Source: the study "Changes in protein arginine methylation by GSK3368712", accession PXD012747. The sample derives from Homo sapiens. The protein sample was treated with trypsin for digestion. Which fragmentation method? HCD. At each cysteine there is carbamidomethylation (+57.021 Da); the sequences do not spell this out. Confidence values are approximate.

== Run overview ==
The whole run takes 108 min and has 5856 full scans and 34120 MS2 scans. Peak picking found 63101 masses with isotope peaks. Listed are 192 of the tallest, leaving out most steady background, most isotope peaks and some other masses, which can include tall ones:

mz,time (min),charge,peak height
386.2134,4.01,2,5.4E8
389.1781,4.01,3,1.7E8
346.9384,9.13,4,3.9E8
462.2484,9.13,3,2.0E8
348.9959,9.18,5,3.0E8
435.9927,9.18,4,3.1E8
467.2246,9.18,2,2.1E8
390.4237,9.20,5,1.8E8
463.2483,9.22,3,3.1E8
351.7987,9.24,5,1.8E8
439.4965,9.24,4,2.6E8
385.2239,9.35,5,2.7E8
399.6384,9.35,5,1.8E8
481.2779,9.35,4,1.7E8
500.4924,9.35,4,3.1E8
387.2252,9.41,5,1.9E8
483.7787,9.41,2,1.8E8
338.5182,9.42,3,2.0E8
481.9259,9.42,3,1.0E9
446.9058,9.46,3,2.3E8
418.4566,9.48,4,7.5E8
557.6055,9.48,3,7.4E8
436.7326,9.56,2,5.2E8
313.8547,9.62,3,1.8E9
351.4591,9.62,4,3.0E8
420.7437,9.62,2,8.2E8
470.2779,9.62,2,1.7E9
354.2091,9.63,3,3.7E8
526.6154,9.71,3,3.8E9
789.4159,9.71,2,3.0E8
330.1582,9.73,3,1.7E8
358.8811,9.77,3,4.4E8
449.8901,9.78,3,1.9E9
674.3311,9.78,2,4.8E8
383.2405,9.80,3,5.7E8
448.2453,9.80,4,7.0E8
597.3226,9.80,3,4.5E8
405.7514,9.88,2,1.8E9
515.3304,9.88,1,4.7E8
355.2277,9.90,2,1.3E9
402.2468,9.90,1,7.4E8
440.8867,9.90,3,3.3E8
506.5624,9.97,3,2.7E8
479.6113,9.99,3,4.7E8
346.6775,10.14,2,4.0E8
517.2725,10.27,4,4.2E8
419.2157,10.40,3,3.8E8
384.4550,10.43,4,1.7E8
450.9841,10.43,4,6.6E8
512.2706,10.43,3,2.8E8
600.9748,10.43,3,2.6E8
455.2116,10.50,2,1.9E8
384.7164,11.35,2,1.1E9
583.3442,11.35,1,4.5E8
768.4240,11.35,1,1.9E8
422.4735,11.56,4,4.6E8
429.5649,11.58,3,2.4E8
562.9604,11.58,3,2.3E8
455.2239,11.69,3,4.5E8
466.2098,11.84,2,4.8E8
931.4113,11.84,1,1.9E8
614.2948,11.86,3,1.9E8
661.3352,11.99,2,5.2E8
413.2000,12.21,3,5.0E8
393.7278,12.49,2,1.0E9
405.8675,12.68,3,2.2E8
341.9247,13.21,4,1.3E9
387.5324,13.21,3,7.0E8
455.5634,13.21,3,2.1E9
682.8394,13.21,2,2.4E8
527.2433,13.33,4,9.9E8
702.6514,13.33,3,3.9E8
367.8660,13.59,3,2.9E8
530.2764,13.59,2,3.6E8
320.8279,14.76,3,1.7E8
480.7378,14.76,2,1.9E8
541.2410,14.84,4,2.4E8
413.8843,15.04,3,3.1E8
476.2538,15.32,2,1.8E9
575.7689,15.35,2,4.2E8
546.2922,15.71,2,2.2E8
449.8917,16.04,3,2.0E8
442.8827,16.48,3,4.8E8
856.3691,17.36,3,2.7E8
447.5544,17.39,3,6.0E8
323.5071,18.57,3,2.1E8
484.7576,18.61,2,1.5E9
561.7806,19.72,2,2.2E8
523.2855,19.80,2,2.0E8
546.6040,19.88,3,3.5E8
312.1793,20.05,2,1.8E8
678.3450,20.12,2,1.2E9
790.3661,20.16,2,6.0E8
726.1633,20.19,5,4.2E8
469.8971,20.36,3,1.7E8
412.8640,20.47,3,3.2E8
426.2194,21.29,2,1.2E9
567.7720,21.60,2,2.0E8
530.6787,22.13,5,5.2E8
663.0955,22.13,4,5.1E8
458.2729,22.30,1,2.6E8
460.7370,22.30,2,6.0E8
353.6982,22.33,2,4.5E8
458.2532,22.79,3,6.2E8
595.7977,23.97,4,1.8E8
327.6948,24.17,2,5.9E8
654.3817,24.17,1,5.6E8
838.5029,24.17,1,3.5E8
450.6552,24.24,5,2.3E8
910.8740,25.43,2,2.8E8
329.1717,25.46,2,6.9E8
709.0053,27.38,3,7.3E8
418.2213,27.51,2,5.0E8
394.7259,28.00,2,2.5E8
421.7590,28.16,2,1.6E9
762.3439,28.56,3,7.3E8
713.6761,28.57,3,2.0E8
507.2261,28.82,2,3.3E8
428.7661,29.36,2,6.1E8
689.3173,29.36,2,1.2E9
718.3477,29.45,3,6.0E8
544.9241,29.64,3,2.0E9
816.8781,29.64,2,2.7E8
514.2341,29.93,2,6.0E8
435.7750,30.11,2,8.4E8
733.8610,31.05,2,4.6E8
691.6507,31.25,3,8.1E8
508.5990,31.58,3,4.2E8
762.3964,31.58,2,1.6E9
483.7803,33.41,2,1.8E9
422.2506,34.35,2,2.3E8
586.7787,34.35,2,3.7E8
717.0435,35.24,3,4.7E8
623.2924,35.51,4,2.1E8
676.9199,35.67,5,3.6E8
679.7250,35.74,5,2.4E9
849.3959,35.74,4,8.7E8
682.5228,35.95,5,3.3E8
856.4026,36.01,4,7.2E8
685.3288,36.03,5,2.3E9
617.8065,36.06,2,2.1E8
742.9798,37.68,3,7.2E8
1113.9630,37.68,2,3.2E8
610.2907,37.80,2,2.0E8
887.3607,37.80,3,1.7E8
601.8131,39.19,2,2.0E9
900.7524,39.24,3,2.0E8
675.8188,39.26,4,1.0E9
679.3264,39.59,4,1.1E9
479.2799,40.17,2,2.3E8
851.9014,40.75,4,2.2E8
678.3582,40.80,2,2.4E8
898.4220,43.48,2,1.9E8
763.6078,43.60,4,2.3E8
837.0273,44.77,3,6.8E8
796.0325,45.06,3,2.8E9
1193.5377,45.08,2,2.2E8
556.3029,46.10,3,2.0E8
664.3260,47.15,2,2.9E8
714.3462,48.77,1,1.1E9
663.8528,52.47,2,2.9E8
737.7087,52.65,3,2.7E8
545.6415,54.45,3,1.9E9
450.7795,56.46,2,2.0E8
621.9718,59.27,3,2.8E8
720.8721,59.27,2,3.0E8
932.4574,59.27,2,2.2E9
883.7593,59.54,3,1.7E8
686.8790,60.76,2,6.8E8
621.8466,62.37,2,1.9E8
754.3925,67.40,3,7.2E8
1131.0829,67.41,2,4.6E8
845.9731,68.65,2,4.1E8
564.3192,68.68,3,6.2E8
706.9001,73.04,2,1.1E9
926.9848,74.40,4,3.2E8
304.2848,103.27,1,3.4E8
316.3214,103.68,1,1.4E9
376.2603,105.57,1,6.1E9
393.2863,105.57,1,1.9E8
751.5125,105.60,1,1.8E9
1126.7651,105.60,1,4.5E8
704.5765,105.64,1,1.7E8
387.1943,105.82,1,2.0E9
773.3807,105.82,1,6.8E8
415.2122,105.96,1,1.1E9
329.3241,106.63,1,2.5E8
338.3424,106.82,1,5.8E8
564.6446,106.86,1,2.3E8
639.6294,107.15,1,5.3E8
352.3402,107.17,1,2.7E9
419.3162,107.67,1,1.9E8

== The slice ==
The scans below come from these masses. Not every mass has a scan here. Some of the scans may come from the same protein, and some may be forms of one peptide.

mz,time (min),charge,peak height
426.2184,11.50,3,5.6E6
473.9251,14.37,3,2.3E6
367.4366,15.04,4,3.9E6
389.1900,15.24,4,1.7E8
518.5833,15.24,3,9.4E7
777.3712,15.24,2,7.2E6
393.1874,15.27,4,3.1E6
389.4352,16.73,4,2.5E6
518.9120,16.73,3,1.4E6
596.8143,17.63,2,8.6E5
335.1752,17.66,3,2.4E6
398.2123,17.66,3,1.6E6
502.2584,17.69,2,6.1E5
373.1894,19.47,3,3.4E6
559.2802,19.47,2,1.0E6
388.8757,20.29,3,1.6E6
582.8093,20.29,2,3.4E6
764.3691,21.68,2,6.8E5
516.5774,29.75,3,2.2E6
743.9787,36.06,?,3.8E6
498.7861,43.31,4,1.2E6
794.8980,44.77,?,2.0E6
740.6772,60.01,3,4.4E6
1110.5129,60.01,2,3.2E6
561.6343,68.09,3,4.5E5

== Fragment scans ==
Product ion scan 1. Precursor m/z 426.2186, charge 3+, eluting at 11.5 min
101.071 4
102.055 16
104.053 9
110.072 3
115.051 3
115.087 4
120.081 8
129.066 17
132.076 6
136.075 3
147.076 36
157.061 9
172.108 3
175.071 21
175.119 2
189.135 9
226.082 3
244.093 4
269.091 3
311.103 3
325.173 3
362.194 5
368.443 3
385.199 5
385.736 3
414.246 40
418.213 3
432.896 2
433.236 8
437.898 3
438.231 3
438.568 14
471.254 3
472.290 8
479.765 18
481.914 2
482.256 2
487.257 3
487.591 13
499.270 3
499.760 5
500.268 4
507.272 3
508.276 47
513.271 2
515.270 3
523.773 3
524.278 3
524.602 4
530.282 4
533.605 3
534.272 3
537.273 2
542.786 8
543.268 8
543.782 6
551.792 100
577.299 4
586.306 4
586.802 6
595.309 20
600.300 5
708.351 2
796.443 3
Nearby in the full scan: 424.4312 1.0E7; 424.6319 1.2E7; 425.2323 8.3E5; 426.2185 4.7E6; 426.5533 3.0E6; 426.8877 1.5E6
First choice: SSSGMGGR[+14.0157]APLSR (confidence 0.95); else SSSGMGGRAPLSR[+14.0157] (confidence 0.05)
Too few site-determining ions to place the modification firmly.
Fragment assignments for the first candidate: imm. M = 104.05, int. GG = 115.05, a(2) = 147.08, b(2)-H2O = 157.06, b(2) = 175.07, y(1) = 175.12, b(3)-H2O = 244.09, y(7)++ = 385.74, y(8)++ = 414.25, y(9)-NH3++ = 471.25, y(4) = 472.29, y(9)++ = 479.77, y(10)-H2O++ = 499.27, y(10)-NH3++ = 499.76, y(10)++ = 508.28, y(11)-H2O++ = 542.79, y(11)++ = 551.79, y(12)-H2O++ = 586.31, y(12)++ = 595.31

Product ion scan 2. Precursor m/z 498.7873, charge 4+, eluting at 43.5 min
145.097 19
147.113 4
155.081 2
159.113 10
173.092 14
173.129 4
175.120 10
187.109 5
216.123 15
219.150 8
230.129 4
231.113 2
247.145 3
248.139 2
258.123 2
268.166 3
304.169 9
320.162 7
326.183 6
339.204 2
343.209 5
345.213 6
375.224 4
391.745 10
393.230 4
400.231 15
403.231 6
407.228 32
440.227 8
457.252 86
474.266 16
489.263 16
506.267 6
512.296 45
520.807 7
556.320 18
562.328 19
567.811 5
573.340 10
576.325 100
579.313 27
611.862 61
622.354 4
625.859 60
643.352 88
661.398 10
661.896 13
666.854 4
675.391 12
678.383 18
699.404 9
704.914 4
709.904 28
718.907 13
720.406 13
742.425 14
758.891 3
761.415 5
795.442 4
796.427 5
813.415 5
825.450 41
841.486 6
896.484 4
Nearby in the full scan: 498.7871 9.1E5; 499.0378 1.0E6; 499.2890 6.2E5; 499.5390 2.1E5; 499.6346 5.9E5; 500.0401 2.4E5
First choice: GR[+28.0313]GGRGPFPLQVVSVGGPAR (confidence 0.25); else GRGGR[+28.0313]GPFPLQVVSVGGPAR (confidence 0.25)
Too few site-determining ions to place the modification firmly.
Fragment assignments for the first candidate: int. GP = 155.08, int. VS-CO = 159.11, y(1) = 175.12, int. VS = 187.11, b(5)-NH3++ = 248.14, b(9)+++ = 304.17, y(3)-NH3 = 326.18, int. PLQ = 339.20, y(3) = 343.21, y(4) = 400.23, b(8)++ = 407.23, y(5)-NH3 = 440.23, y(5) = 457.25, b(5) = 512.30, y(6) = 556.32, b(11)-NH3++ = 567.81, b(11)++ = 576.33, b(12)++ = 625.86, y(7) = 643.35, b(13)++ = 675.39, b(14)-H2O++ = 709.90, b(14)++ = 718.91, y(8) = 742.43, b(8)-H2O = 795.44, b(8)-NH3 = 796.43, y(9) = 841.49

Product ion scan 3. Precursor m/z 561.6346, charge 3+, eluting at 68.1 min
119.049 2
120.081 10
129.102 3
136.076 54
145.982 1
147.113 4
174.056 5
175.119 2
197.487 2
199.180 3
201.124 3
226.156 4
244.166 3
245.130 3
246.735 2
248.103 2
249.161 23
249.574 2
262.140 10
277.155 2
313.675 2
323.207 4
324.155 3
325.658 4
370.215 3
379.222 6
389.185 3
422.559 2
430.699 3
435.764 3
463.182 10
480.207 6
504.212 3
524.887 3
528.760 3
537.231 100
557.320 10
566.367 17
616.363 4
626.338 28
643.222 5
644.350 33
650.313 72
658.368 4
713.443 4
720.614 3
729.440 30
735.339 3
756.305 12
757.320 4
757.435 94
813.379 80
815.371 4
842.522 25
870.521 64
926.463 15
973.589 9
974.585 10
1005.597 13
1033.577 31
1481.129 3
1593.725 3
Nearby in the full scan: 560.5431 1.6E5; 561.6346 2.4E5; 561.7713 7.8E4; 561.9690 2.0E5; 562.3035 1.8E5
First choice: RPFGVSLLYIGW[+31.9898]DK (confidence 0.90)
Fragment assignments: imm. F = 120.08, y(1)-H2O = 129.10, imm. Y = 136.08, y(1) = 147.11, int. SL = 201.12, int. PF = 245.13, int. LY-CO = 249.16, y(2) = 262.14, int. LY = 277.16, b(6)-H2O++ = 313.68, y(5)++ = 325.66, b(7)-H2O++ = 370.22, b(7)++ = 379.22, int. IGW[+31.9898] = 389.19, b(8)++ = 435.76, y(3)-NH3 = 463.18, y(3) = 480.21, int. IGW[+31.9898]D = 504.21, y(4) = 537.23, b(5) = 557.32, b(6)-H2O = 626.34, b(6) = 644.35, y(5) = 650.31, a(7) = 729.44, b(7) = 757.44, y(6) = 813.38, a(8) = 842.52, b(8) = 870.52, y(7) = 926.46, b(9) = 1033.58

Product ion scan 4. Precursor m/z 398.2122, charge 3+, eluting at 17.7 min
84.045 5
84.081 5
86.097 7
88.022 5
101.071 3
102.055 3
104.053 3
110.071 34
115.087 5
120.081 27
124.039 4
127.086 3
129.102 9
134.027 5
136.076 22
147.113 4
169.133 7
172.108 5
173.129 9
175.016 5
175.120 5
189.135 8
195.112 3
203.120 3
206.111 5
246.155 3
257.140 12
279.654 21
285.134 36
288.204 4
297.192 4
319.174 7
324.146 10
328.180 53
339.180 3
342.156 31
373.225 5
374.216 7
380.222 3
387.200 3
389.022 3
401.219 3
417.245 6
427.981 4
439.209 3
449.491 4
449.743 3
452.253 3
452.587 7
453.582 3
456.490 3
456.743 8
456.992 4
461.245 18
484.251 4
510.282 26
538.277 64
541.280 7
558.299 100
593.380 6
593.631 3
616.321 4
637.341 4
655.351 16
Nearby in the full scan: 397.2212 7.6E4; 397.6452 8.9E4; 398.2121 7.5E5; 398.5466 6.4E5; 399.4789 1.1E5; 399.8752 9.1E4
First choice: HFGPVPPSQGR[+14.0157] (confidence 0.99)
Fragment assignments: imm. Q-NH3 = 84.05, imm. Q = 101.07, imm. H = 110.07, imm. F = 120.08, y(1)-NH3 = 172.11, y(1) = 189.14, int. PP = 195.11, y(2) = 246.16, a(2) = 257.14, y(5)++ = 279.65, b(2) = 285.13, y(6)-H2O++ = 319.17, b(3)-H2O = 324.15, y(6)++ = 328.18, b(3) = 342.16, y(3) = 374.22, int. FGPV = 401.22, b(4) = 439.21, y(4) = 461.25, a(5) = 510.28, b(5) = 538.28, y(5) = 558.30, y(6)-H2O = 637.34, y(6) = 655.35

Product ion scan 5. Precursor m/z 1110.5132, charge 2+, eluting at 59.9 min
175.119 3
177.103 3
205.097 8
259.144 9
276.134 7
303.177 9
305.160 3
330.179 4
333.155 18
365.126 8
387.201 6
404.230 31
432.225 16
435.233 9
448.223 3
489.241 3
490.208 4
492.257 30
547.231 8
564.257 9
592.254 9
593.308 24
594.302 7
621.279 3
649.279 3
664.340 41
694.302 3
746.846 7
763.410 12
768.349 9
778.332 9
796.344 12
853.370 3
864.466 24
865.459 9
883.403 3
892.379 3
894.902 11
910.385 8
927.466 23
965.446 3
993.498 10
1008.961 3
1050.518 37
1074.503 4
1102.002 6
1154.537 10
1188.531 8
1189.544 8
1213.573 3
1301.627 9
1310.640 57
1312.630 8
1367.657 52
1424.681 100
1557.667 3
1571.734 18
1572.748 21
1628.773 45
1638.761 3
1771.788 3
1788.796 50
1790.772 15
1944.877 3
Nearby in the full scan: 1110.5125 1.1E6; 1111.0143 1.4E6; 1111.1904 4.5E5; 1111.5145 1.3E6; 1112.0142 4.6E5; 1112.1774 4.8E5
First choice: GFAGVCGFGGPYGETVATGPYR (confidence 0.99)
Fragment assignments: y(1) = 175.12, a(2) = 177.10, b(2) = 205.10, b(3) = 276.13, a(4) = 305.16, b(4) = 333.16, int. CGF = 365.13, a(5) = 404.23, b(5) = 432.23, y(3) = 435.23, y(4) = 492.26, a(6) = 564.26, b(6) = 592.25, y(5) = 593.31, a(7) = 621.28, b(7) = 649.28, y(6) = 664.34, y(7) = 763.41, a(8) = 768.35, b(8)-H2O = 778.33, b(8) = 796.34, b(9) = 853.37, y(8) = 864.47, b(10)-H2O = 892.38, y(17)++ = 894.90, b(10) = 910.39, y(9) = 993.50, y(10) = 1050.52, prec-NH3++ = 1102.00, y(11) = 1213.57, y(12) = 1310.64, y(13) = 1367.66, y(14) = 1424.68, y(15) = 1571.73, y(15) iso1 = 1572.75, y(16) = 1628.77, y(17)-NH3 = 1771.79, y(17) = 1788.80, y(19) = 1944.88

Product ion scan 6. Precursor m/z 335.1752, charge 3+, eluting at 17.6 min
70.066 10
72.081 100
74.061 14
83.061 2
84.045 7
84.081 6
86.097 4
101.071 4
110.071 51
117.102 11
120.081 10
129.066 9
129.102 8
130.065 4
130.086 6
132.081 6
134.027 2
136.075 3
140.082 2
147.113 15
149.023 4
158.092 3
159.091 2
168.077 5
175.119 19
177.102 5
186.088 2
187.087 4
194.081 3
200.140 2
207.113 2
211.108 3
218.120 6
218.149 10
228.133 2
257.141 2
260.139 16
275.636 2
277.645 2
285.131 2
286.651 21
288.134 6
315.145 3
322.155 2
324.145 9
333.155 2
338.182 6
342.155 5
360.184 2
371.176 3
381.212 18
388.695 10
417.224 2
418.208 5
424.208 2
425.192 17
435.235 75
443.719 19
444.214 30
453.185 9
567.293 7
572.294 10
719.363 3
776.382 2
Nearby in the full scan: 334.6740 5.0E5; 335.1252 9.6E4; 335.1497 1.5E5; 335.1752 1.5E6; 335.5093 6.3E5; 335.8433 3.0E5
First choice: VQGFHPYR (confidence 0.99)
Fragment assignments: imm. P = 70.07, imm. V = 72.08, imm. Q-NH3 = 84.05, imm. Q = 101.07, imm. H = 110.07, imm. F = 120.08, imm. Y = 136.08, y(1)-NH3 = 158.09, y(1) = 175.12, int. QG = 186.09, a(2) = 200.14, b(2)-NH3 = 211.11, y(3)++ = 218.12, b(2) = 228.13, y(4)++ = 286.65, int. QGF = 333.16, y(2) = 338.18, int. GFH = 342.16, y(5)++ = 360.18, y(6)++ = 388.70, y(3)-H2O = 417.22, y(3)-NH3 = 418.21, y(3) = 435.24, y(7)-NH3++ = 444.21, y(4) = 572.29, y(5) = 719.36, y(6) = 776.38

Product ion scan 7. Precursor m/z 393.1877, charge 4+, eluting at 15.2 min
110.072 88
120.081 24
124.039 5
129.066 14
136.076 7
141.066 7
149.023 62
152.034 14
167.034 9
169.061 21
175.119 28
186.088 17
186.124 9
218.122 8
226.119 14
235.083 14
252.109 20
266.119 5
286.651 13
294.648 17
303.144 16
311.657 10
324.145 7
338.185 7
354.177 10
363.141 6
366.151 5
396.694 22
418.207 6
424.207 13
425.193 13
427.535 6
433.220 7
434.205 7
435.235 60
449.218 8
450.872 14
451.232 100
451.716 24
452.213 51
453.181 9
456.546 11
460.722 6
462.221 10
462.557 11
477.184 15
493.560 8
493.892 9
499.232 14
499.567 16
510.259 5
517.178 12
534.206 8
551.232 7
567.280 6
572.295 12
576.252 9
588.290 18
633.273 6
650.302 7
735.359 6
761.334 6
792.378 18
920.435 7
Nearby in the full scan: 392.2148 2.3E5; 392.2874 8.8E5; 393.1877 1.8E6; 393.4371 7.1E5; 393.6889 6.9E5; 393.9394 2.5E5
First choice: GQNHNVQGFHP[+15.9949]YR (confidence 0.65); else GQNHNVQGFH[+15.9949]PYR (confidence 0.10)
Too few site-determining ions to place the modification firmly.
Fragment assignments for the first candidate: imm. H = 110.07, imm. F = 120.08, imm. Y = 136.08, b(2)-NH3 = 169.06, y(1) = 175.12, b(2) = 186.09, y(3)++ = 226.12, int. NH = 252.11, y(4)++ = 294.65, y(2) = 338.19, int. NHN = 366.15, y(6)++ = 396.69, y(10)+++ = 424.21, y(3)-H2O = 433.22, y(3)-NH3 = 434.21, y(3) = 451.23, y(7)-NH3++ = 452.21, y(7)++ = 460.72, y(11)+++ = 462.22, y(11)+++ iso1 = 462.56, y(8)++ = 510.26, b(5)-NH3 = 534.21, b(5) = 551.23, y(9)++ = 567.28, y(4) = 588.29, b(6)-NH3 = 633.27, b(6) = 650.30, y(5) = 735.36, b(7)-NH3 = 761.33, y(6) = 792.38, y(7) = 920.44

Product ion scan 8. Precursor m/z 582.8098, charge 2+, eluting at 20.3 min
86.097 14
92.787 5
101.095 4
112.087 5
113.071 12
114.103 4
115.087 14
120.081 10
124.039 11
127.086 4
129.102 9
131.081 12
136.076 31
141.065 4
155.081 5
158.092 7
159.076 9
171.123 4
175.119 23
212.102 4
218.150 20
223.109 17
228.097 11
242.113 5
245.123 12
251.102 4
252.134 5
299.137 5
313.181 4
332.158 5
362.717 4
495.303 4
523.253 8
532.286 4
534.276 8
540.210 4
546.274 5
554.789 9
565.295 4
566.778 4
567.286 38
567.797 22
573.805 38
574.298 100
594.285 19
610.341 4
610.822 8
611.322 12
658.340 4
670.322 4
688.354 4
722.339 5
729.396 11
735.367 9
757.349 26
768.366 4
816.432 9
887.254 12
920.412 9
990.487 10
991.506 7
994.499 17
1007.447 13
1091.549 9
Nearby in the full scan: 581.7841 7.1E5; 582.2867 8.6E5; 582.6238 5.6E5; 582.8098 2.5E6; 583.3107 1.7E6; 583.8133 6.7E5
First choice: R[+14.0157]GGPISFSSSR (confidence 0.95)
Fragment assignments: imm. L/I = 86.10, imm. R-NH3 = 112.09, imm. F = 120.08, y(1)-NH3 = 158.09, y(1) = 175.12, int. GGP = 212.10, y(2)-NH3 = 245.12, y(3)-NH3 = 332.16, b(5) = 495.30, prec-H2O++ = 573.81, prec-NH3++ = 574.30, y(6) = 670.32, b(7) = 729.40, b(8) = 816.43, b(10) = 990.49, y(10) = 994.50

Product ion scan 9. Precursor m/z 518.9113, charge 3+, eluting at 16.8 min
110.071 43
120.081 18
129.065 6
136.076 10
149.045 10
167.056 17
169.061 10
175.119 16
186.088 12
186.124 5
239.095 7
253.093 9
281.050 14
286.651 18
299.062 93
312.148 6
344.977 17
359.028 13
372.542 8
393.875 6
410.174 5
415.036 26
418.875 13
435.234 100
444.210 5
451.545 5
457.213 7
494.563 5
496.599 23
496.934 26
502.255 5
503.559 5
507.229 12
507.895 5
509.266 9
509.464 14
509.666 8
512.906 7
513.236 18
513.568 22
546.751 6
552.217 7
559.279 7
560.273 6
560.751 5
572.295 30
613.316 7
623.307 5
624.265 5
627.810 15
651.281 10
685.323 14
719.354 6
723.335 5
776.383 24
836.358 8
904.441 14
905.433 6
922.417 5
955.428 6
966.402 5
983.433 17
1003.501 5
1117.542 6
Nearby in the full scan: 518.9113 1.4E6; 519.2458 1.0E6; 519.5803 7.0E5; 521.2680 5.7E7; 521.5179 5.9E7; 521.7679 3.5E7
Against scan 6, this peptide measures about 551.21 Da heavier. The peaks in common include scan 6's y(1), y(3), y(4), y(4)++, y(5) and y(6).
First choice: GQN[+0.9840]HNVQGFHPYR (confidence 0.99)
Fragment assignments: imm. H = 110.07, imm. F = 120.08, imm. Y = 136.08, b(2)-NH3 = 169.06, y(1) = 175.12, b(2) = 186.09, int. N[+0.9840]H = 253.09, y(4)++ = 286.65, b(8)-NH3++ = 410.17, y(10)+++ = 418.88, y(3) = 435.23, y(7)-NH3++ = 444.21, y(8)++ = 502.26, prec-H2O+++ = 512.91, prec-NH3+++ = 513.24, prec-NH3+++ iso1 = 513.57, b(5) = 552.22, y(9)++ = 559.28, b(10)++ = 560.75, y(4) = 572.30, y(10)++ = 627.81, b(6) = 651.28, y(11)++ = 685.32, y(5) = 719.35, y(6) = 776.38, b(8) = 836.36, y(7) = 904.44, b(9)-NH3 = 966.40, b(9) = 983.43, y(8) = 1003.50, y(9) = 1117.54

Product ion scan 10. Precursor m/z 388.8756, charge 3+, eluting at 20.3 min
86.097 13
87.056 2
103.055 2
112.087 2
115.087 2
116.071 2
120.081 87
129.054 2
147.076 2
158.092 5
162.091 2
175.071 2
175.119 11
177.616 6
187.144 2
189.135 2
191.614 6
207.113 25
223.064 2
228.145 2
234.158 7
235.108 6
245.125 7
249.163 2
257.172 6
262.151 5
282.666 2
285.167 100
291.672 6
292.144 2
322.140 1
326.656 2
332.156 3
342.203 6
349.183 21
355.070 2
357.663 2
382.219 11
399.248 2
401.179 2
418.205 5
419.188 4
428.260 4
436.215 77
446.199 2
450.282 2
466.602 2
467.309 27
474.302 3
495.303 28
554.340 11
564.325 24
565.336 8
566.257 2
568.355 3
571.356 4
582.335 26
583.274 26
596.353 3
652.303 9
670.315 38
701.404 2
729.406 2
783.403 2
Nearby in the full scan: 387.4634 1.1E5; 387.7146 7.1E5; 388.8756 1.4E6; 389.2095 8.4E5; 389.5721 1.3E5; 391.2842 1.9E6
Same neutral mass as scan 8, at another charge and at about the same time. Recurring here: scan 8's b(5), b(7), y(1) and y(6).
First choice: R[+14.0157]GGPISFSSSR (confidence 0.99)
Fragment assignments: imm. L/I = 86.10, imm. R-NH3 = 112.09, imm. F = 120.08, int. SS-CO = 147.08, y(1)-NH3 = 158.09, int. SS = 175.07, y(1) = 175.12, b(4)++ = 191.61, int. SF-CO = 207.11, b(2) = 228.15, int. SF = 235.11, y(2)-NH3 = 245.13, a(3) = 257.17, y(2) = 262.15, b(6)-H2O++ = 282.67, b(3) = 285.17, b(6)++ = 291.67, y(5)++ = 292.14, int. SFS = 322.14, y(6)-H2O++ = 326.66, y(3)-NH3 = 332.16, y(3) = 349.18, b(4) = 382.22, y(4)-H2O = 418.21, y(4)-NH3 = 419.19, y(4) = 436.22, a(5) = 467.31, b(5) = 495.30, a(6) = 554.34, b(6)-H2O = 564.33, y(5)-NH3 = 566.26, b(6) = 582.34, y(6)-H2O = 652.30, y(6) = 670.32, a(7) = 701.40, b(7) = 729.41, y(7) = 783.40

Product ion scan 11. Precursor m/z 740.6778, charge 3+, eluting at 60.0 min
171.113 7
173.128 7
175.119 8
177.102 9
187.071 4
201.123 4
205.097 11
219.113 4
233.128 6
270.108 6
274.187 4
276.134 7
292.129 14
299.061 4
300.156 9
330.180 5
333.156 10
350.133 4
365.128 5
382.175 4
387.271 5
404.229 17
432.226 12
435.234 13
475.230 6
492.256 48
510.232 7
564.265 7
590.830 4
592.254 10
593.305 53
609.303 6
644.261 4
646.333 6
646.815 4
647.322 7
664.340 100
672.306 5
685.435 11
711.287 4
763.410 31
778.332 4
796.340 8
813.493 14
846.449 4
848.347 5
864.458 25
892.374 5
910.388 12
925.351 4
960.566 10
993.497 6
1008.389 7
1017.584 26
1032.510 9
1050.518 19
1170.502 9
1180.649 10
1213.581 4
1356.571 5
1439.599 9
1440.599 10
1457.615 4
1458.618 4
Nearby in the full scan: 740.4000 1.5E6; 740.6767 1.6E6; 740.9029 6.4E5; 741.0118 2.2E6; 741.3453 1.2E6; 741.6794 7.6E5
Same neutral mass as scan 5, in a different charge state and at about the same time. The peaks in common include scan 5's y(4), y(5), y(6), y(7), y(8), y(9), y(10) and y(11).
First choice: GFAGVCGFGGPYGETVATGPYR (confidence 0.99)
Fragment assignments: int. TV-CO = 173.13, y(1) = 175.12, a(2) = 177.10, int. GE = 187.07, int. TV = 201.12, b(2) = 205.10, int. FA = 219.11, b(3) = 276.13, b(4) = 333.16, int. YGE = 350.13, int. CGF = 365.13, a(5) = 404.23, b(5) = 432.23, y(3) = 435.23, y(4)-NH3 = 475.23, y(4) = 492.26, b(6) = 592.25, y(5) = 593.31, y(6)-H2O = 646.33, y(12)-H2O++ = 646.82, y(6) = 664.34, y(7) = 763.41, b(8)-H2O = 778.33, b(8) = 796.34, y(8)-H2O = 846.45, y(8) = 864.46, b(10)-H2O = 892.37, b(10) = 910.39, y(9) = 993.50, y(10)-H2O = 1032.51, y(10) = 1050.52, b(12) = 1170.50, y(11) = 1213.58, b(14) = 1356.57, b(15)-H2O = 1439.60, b(15)-H2O iso1 = 1440.60, b(15) = 1457.62, b(15) iso1 = 1458.62
Likely also present: LGEYGFQNALIVR, 2+, precursor 740.40. Ions: b(2) = 171.11, y(2) = 274.19, b(3) = 300.16, y(3) = 387.27, y(6) = 685.44, y(7) = 813.49, y(8) = 960.57, y(9) = 1017.58, y(10) = 1180.65

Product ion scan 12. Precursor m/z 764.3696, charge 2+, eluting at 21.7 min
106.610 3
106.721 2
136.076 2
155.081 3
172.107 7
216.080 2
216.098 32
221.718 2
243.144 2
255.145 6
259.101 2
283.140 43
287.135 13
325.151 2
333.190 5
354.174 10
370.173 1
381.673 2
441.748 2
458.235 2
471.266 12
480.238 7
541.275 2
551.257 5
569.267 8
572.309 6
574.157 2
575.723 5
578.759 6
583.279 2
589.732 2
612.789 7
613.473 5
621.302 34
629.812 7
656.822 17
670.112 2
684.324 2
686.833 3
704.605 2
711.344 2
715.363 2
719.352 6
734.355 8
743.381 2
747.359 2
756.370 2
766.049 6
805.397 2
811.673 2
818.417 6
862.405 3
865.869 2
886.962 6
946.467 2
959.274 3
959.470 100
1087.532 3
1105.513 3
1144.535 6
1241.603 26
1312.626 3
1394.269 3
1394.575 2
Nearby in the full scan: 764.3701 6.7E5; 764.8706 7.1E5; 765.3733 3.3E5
First choice: SQAPGQPGASQWGSR[+14.0157] (confidence 0.99)
Fragment assignments: int. PG = 155.08, y(1)-NH3 = 172.11, b(2) = 216.10, int. PGQ = 283.14, b(3) = 287.14, y(3) = 333.19, int. QAPG = 354.17, y(9)++ = 480.24, a(6) = 541.28, b(6)-H2O = 551.26, b(6) = 569.27, y(12)-NH3++ = 612.79, y(12)++ = 621.30, y(13)++ = 656.82, y(6) = 734.36, y(7) = 805.40, y(8) = 862.41, y(9) = 959.47, y(10) = 1087.53, y(11) = 1144.54, y(12) = 1241.60, y(13) = 1312.63

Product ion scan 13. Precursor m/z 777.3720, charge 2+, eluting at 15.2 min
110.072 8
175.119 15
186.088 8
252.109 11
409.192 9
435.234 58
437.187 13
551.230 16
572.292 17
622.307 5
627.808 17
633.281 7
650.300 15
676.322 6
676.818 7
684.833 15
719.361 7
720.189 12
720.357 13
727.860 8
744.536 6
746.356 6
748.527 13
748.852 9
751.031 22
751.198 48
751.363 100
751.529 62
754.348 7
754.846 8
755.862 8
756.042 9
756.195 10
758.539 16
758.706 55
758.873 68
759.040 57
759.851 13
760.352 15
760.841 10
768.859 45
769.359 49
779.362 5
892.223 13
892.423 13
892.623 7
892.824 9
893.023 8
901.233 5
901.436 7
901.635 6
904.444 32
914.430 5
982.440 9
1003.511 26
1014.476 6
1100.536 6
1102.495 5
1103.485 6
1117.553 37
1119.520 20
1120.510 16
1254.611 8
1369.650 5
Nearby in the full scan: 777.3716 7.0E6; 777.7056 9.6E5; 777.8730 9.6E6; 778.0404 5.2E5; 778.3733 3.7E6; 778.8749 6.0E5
Relative to scan 9, the neutral mass is about 0.98 Da lighter. Recurring here: that scan's y(1), y(3), y(4), y(5), y(7), y(8), y(9) and y(10)++. Moved by the same mass, divided by the ion's charge: scan 9's b(5) to 551.23, b(6) to 650.30, b(9) to 982.44, y(11)++ to 684.83.
First choice: GQNHNVQGFHPYR (confidence 0.99)
Fragment assignments: imm. H = 110.07, y(1) = 175.12, b(2) = 186.09, b(8)-H2O++ = 409.19, y(3) = 435.23, b(4) = 437.19, b(5) = 551.23, y(4) = 572.29, a(6) = 622.31, y(10)++ = 627.81, b(6)-NH3 = 633.28, b(6) = 650.30, y(11)-NH3++ = 676.32, y(11)-NH3++ iso1 = 676.82, y(11)++ = 684.83, y(5) = 719.36, y(12)++ = 748.85, b(7)-H2O = 760.35, prec-NH3++ = 768.86, prec-NH3++ iso1 = 769.36, y(7) = 904.44, b(9) = 982.44, y(8) = 1003.51, y(9)-NH3 = 1100.54, b(10)-NH3 = 1102.50, y(9) = 1117.55, b(10) = 1119.52, y(10) = 1254.61

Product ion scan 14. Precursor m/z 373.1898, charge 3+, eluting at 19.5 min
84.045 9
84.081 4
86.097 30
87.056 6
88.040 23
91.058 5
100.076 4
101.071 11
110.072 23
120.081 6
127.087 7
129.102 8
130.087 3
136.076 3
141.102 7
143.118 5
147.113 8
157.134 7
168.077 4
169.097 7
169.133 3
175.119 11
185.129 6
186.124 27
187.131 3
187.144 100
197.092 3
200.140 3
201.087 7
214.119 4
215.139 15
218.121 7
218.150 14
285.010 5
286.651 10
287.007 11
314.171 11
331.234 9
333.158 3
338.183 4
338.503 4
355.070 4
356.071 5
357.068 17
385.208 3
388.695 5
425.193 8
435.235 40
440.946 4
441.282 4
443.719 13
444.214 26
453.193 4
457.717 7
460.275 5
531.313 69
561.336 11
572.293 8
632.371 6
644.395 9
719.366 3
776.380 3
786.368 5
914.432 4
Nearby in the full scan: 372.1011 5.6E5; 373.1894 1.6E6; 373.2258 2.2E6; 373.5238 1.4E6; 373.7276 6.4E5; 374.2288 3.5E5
Against scan 6, the neutral mass is about 114.04 Da heavier. Recurring here: that scan's y(2), y(3), y(3)++, y(4), y(4)++, y(5), y(6) and y(6)++.
First choice: NVQGFHPYR (confidence 0.99)
Fragment assignments: imm. Q-NH3 = 84.05, a(1) = 87.06, imm. Q = 101.07, imm. H = 110.07, imm. F = 120.08, imm. Y = 136.08, y(1) = 175.12, a(2) = 186.12, b(2)-NH3 = 197.09, b(2) = 214.12, y(3)++ = 218.12, y(4)++ = 286.65, b(6)-H2O++ = 333.16, y(2) = 338.18, y(6)++ = 388.70, y(3) = 435.24, y(7)-NH3++ = 444.21, y(4) = 572.29, y(5) = 719.37, y(6) = 776.38

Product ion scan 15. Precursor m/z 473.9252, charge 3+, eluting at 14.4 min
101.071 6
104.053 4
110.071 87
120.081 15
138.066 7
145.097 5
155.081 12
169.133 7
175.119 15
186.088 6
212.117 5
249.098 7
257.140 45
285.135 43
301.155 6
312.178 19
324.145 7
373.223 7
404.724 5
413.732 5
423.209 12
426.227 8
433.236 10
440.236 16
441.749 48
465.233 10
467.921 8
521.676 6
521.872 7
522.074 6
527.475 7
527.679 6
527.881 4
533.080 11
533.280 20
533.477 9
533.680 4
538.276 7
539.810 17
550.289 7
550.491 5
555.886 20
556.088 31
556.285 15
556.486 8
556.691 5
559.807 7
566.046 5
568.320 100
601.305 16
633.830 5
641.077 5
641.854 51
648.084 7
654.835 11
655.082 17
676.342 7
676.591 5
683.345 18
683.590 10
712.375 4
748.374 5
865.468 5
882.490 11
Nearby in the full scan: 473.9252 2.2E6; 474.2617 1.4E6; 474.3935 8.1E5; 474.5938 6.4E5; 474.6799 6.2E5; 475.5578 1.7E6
First choice: HFGPVPPSQGR[+28.0313]GR (confidence 0.30)
Fragment assignments: imm. Q = 101.07, imm. H = 110.07, imm. F = 120.08, int. GP = 155.08, y(1) = 175.12, int. QG = 186.09, a(2) = 257.14, b(2) = 285.14, b(3)-H2O = 324.15, y(8)-NH3++ = 433.24, y(8)++ = 441.75, b(9)-H2O++ = 465.23, prec-H2O+++ = 467.92, b(5) = 538.28, y(10)++ = 539.81, y(11)-NH3++ = 559.81, y(11)++ = 568.32, y(12)++ = 641.85, y(8)-NH3 = 865.47, y(8) = 882.49

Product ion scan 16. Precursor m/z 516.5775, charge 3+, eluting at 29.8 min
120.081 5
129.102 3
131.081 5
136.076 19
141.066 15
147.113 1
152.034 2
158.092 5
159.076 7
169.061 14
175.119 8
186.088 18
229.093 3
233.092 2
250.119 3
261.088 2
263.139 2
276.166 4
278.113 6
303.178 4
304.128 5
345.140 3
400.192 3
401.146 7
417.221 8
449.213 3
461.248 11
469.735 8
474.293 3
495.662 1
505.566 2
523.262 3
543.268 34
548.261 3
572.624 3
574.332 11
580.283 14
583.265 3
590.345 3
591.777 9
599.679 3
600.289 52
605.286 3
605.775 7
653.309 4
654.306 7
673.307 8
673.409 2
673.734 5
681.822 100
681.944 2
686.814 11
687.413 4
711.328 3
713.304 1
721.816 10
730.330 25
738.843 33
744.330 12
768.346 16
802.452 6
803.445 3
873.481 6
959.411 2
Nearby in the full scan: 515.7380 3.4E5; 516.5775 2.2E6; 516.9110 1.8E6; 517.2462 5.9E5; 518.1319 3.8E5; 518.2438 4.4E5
First choice: ANYNFR[+14.0157]GMYNQR (confidence 0.99)
Fragment assignments: imm. F = 120.08, imm. Y = 136.08, a(2) = 158.09, b(2)-NH3 = 169.06, y(1) = 175.12, b(2) = 186.09, int. NY-CO = 250.12, int. NY = 278.11, y(2) = 303.18, y(3)-NH3 = 400.19, y(3) = 417.22, y(7)++ = 469.74, y(8)++ = 543.27, y(4) = 580.28, y(9)-NH3++ = 591.78, y(9)++ = 600.29, y(10)-NH3++ = 673.31, y(10)++ = 681.82, y(5) = 711.33, y(11)-NH3++ = 730.33, y(11)++ = 738.84, y(6) = 768.35

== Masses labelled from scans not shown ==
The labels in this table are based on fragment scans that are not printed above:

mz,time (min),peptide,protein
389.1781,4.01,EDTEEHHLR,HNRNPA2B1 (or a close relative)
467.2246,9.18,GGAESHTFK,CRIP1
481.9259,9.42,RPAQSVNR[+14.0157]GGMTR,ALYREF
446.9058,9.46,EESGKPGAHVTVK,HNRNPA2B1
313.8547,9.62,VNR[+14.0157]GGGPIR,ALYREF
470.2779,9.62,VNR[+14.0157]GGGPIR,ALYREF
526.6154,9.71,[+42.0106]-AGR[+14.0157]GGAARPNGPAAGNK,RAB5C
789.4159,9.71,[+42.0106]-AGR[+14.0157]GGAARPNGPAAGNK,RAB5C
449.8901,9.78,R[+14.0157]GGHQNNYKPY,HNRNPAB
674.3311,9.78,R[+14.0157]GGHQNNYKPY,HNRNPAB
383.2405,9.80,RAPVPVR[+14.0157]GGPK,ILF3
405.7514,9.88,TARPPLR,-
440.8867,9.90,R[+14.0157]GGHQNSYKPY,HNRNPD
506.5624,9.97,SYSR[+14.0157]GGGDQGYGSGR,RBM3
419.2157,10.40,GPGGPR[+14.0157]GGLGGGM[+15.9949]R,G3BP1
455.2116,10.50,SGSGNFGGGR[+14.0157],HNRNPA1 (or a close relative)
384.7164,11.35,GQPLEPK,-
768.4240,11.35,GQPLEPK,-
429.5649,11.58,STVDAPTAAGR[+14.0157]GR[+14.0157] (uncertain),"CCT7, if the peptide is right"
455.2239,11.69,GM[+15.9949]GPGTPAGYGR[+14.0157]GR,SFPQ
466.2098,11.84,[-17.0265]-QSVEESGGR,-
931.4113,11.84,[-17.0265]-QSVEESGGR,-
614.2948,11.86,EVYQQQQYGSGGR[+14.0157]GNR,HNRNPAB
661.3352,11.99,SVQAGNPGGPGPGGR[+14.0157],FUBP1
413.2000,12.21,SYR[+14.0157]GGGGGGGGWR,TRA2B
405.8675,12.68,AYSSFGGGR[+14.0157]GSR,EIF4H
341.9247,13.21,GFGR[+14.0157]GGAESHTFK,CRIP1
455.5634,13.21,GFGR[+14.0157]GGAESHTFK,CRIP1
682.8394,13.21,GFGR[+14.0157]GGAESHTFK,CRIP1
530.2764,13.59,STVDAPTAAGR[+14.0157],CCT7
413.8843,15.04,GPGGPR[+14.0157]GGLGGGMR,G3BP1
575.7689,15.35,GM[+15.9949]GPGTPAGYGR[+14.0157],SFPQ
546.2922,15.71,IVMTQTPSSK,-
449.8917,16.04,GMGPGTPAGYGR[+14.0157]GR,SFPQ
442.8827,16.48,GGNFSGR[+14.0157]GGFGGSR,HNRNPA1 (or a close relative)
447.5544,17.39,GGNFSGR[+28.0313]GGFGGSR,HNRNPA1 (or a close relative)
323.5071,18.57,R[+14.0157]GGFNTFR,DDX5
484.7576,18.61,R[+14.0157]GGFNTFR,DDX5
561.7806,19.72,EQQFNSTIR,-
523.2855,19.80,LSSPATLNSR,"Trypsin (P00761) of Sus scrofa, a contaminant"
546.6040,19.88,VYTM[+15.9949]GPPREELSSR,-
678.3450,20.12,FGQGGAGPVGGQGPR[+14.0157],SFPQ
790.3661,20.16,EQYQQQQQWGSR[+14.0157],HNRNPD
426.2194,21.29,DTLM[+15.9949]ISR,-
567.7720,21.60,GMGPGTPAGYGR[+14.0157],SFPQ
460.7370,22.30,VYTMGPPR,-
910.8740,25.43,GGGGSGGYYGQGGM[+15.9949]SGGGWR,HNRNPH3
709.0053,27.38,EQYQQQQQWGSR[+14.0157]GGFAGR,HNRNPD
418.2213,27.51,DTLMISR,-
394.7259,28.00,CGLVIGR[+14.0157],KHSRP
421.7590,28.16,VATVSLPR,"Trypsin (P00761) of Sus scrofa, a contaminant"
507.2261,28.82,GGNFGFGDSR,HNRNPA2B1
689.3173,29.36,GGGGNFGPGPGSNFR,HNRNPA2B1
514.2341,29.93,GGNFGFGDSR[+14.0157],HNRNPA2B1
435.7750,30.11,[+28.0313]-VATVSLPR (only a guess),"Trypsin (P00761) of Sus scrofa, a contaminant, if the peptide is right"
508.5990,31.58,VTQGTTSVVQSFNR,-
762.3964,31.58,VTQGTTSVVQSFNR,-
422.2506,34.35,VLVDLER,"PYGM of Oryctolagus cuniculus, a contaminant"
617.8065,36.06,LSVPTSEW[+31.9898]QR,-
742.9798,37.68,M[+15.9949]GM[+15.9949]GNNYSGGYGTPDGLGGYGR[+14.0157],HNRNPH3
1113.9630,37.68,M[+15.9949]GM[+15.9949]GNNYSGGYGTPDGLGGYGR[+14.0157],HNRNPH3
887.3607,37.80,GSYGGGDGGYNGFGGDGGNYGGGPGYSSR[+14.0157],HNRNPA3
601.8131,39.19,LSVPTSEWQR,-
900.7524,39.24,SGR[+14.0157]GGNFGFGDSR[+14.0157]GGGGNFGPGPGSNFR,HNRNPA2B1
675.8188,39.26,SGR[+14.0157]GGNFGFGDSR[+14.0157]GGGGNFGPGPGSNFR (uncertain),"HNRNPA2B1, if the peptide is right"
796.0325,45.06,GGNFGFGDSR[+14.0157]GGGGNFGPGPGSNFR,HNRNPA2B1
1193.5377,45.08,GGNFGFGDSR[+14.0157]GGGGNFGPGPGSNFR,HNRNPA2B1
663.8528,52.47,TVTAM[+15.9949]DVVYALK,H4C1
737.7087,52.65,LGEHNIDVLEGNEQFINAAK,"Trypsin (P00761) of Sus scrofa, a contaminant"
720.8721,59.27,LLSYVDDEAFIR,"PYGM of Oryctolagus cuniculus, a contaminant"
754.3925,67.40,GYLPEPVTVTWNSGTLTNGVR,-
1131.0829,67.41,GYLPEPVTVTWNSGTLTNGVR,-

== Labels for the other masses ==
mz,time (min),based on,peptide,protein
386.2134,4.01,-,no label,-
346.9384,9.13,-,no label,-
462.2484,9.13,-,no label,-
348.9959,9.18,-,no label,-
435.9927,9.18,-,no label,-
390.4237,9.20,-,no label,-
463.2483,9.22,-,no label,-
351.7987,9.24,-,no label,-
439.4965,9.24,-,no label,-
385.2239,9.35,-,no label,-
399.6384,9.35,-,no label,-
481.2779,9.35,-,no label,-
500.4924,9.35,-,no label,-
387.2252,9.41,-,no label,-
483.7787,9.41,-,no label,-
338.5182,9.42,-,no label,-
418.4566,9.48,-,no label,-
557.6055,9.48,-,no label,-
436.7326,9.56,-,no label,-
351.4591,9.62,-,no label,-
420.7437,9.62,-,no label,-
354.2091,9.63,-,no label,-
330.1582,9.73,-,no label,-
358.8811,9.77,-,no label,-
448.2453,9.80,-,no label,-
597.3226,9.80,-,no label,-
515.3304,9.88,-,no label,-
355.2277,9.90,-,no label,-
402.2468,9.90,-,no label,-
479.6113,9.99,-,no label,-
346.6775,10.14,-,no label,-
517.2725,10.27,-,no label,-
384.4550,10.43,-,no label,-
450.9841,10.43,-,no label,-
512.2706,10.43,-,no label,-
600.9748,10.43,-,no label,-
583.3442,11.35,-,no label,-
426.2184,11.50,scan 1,SSSGMGGR[+14.0157]APLSR (site uncertain),RBMXL1
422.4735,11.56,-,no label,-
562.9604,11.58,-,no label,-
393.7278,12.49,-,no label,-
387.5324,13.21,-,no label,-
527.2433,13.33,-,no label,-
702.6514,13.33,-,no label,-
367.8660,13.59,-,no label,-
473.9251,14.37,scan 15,HFGPVPPSQGR[+28.0313]GR (only a guess),"FAM120A, if the peptide is right"
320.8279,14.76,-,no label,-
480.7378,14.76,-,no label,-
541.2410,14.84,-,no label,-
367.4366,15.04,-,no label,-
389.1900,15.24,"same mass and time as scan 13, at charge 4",GQNHNVQGFHPYR,DAZAP1
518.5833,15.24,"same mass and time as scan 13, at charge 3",GQNHNVQGFHPYR,DAZAP1
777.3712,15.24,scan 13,GQNHNVQGFHPYR,DAZAP1
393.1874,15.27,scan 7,GQNHNVQGFHP[+15.9949]YR (uncertain),"DAZAP1, if the peptide is right"
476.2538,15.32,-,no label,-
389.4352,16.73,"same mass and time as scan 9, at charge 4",GQN[+0.9840]HNVQGFHPYR,DAZAP1
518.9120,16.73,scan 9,GQN[+0.9840]HNVQGFHPYR,DAZAP1
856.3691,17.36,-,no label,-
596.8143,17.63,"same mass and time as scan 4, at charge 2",HFGPVPPSQGR[+14.0157],FAM120A
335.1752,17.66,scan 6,VQGFHPYR,DAZAP1
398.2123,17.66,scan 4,HFGPVPPSQGR[+14.0157],FAM120A
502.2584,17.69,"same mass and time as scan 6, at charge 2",VQGFHPYR,DAZAP1
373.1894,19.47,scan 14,NVQGFHPYR,DAZAP1
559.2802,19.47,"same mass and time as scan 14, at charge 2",NVQGFHPYR,DAZAP1
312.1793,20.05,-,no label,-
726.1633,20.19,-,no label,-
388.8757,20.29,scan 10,R[+14.0157]GGPISFSSSR,MYH10
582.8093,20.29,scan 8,R[+14.0157]GGPISFSSSR,MYH10
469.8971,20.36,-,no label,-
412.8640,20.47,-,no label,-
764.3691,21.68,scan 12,SQAPGQPGASQWGSR[+14.0157],DAZAP1
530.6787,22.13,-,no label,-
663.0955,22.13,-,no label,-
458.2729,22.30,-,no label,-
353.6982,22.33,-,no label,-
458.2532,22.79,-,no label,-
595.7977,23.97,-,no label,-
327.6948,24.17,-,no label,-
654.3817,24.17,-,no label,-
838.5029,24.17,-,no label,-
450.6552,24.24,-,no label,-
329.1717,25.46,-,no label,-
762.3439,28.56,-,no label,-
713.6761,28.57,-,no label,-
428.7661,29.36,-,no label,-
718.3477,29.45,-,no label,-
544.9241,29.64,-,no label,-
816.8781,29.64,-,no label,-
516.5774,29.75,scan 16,ANYNFR[+14.0157]GMYNQR,STAU2
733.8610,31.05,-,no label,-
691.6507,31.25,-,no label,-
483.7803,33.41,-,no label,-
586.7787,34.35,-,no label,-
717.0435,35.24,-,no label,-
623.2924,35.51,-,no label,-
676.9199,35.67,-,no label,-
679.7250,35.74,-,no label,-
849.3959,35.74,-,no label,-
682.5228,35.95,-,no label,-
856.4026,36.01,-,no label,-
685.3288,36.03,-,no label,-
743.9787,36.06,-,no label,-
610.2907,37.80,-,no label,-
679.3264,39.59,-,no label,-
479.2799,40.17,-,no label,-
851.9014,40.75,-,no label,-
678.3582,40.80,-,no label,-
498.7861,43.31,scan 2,GR[+28.0313]GGRGPFPLQVVSVGGPAR (only a guess),"FAM120A, if the peptide is right"
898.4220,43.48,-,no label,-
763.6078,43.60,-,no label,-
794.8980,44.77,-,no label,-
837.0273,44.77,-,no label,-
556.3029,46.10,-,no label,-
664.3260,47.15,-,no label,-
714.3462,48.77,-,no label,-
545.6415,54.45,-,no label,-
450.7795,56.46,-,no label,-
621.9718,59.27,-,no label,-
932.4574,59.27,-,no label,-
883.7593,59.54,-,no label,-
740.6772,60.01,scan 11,GFAGVCGFGGPYGETVATGPYR,FAM120A
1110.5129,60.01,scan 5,GFAGVCGFGGPYGETVATGPYR,FAM120A
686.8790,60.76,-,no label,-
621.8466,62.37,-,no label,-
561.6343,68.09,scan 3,RPFGVSLLYIGW[+31.9898]DK,PSMA4
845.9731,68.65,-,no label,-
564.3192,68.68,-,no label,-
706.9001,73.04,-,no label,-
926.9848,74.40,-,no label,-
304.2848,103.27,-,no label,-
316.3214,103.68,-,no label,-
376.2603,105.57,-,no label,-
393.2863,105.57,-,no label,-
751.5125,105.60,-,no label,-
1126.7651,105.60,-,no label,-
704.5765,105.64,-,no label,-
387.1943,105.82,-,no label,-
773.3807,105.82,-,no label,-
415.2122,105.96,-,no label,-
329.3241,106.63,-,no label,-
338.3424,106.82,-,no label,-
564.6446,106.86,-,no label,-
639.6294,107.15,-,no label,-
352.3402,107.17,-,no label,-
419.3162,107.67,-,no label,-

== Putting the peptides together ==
- Scans 4, 5 and 11: 2 peptides of Constitutive coactivator of PPAR-gamma-like protein 1 (FAM120A, Q9NZB2). These scans cover residues 874-884 and 887-908 of its 1118 residues. Scans 2 and 15 may belong here too.
- Scans 6, 9, 12, 13 and 14: 4 peptides of DAZ-associated protein 1 (DAZAP1, Q96EP5). These scans cover residues 195-209 and 394-406 of its 407 residues. Scan 7 may belong here too.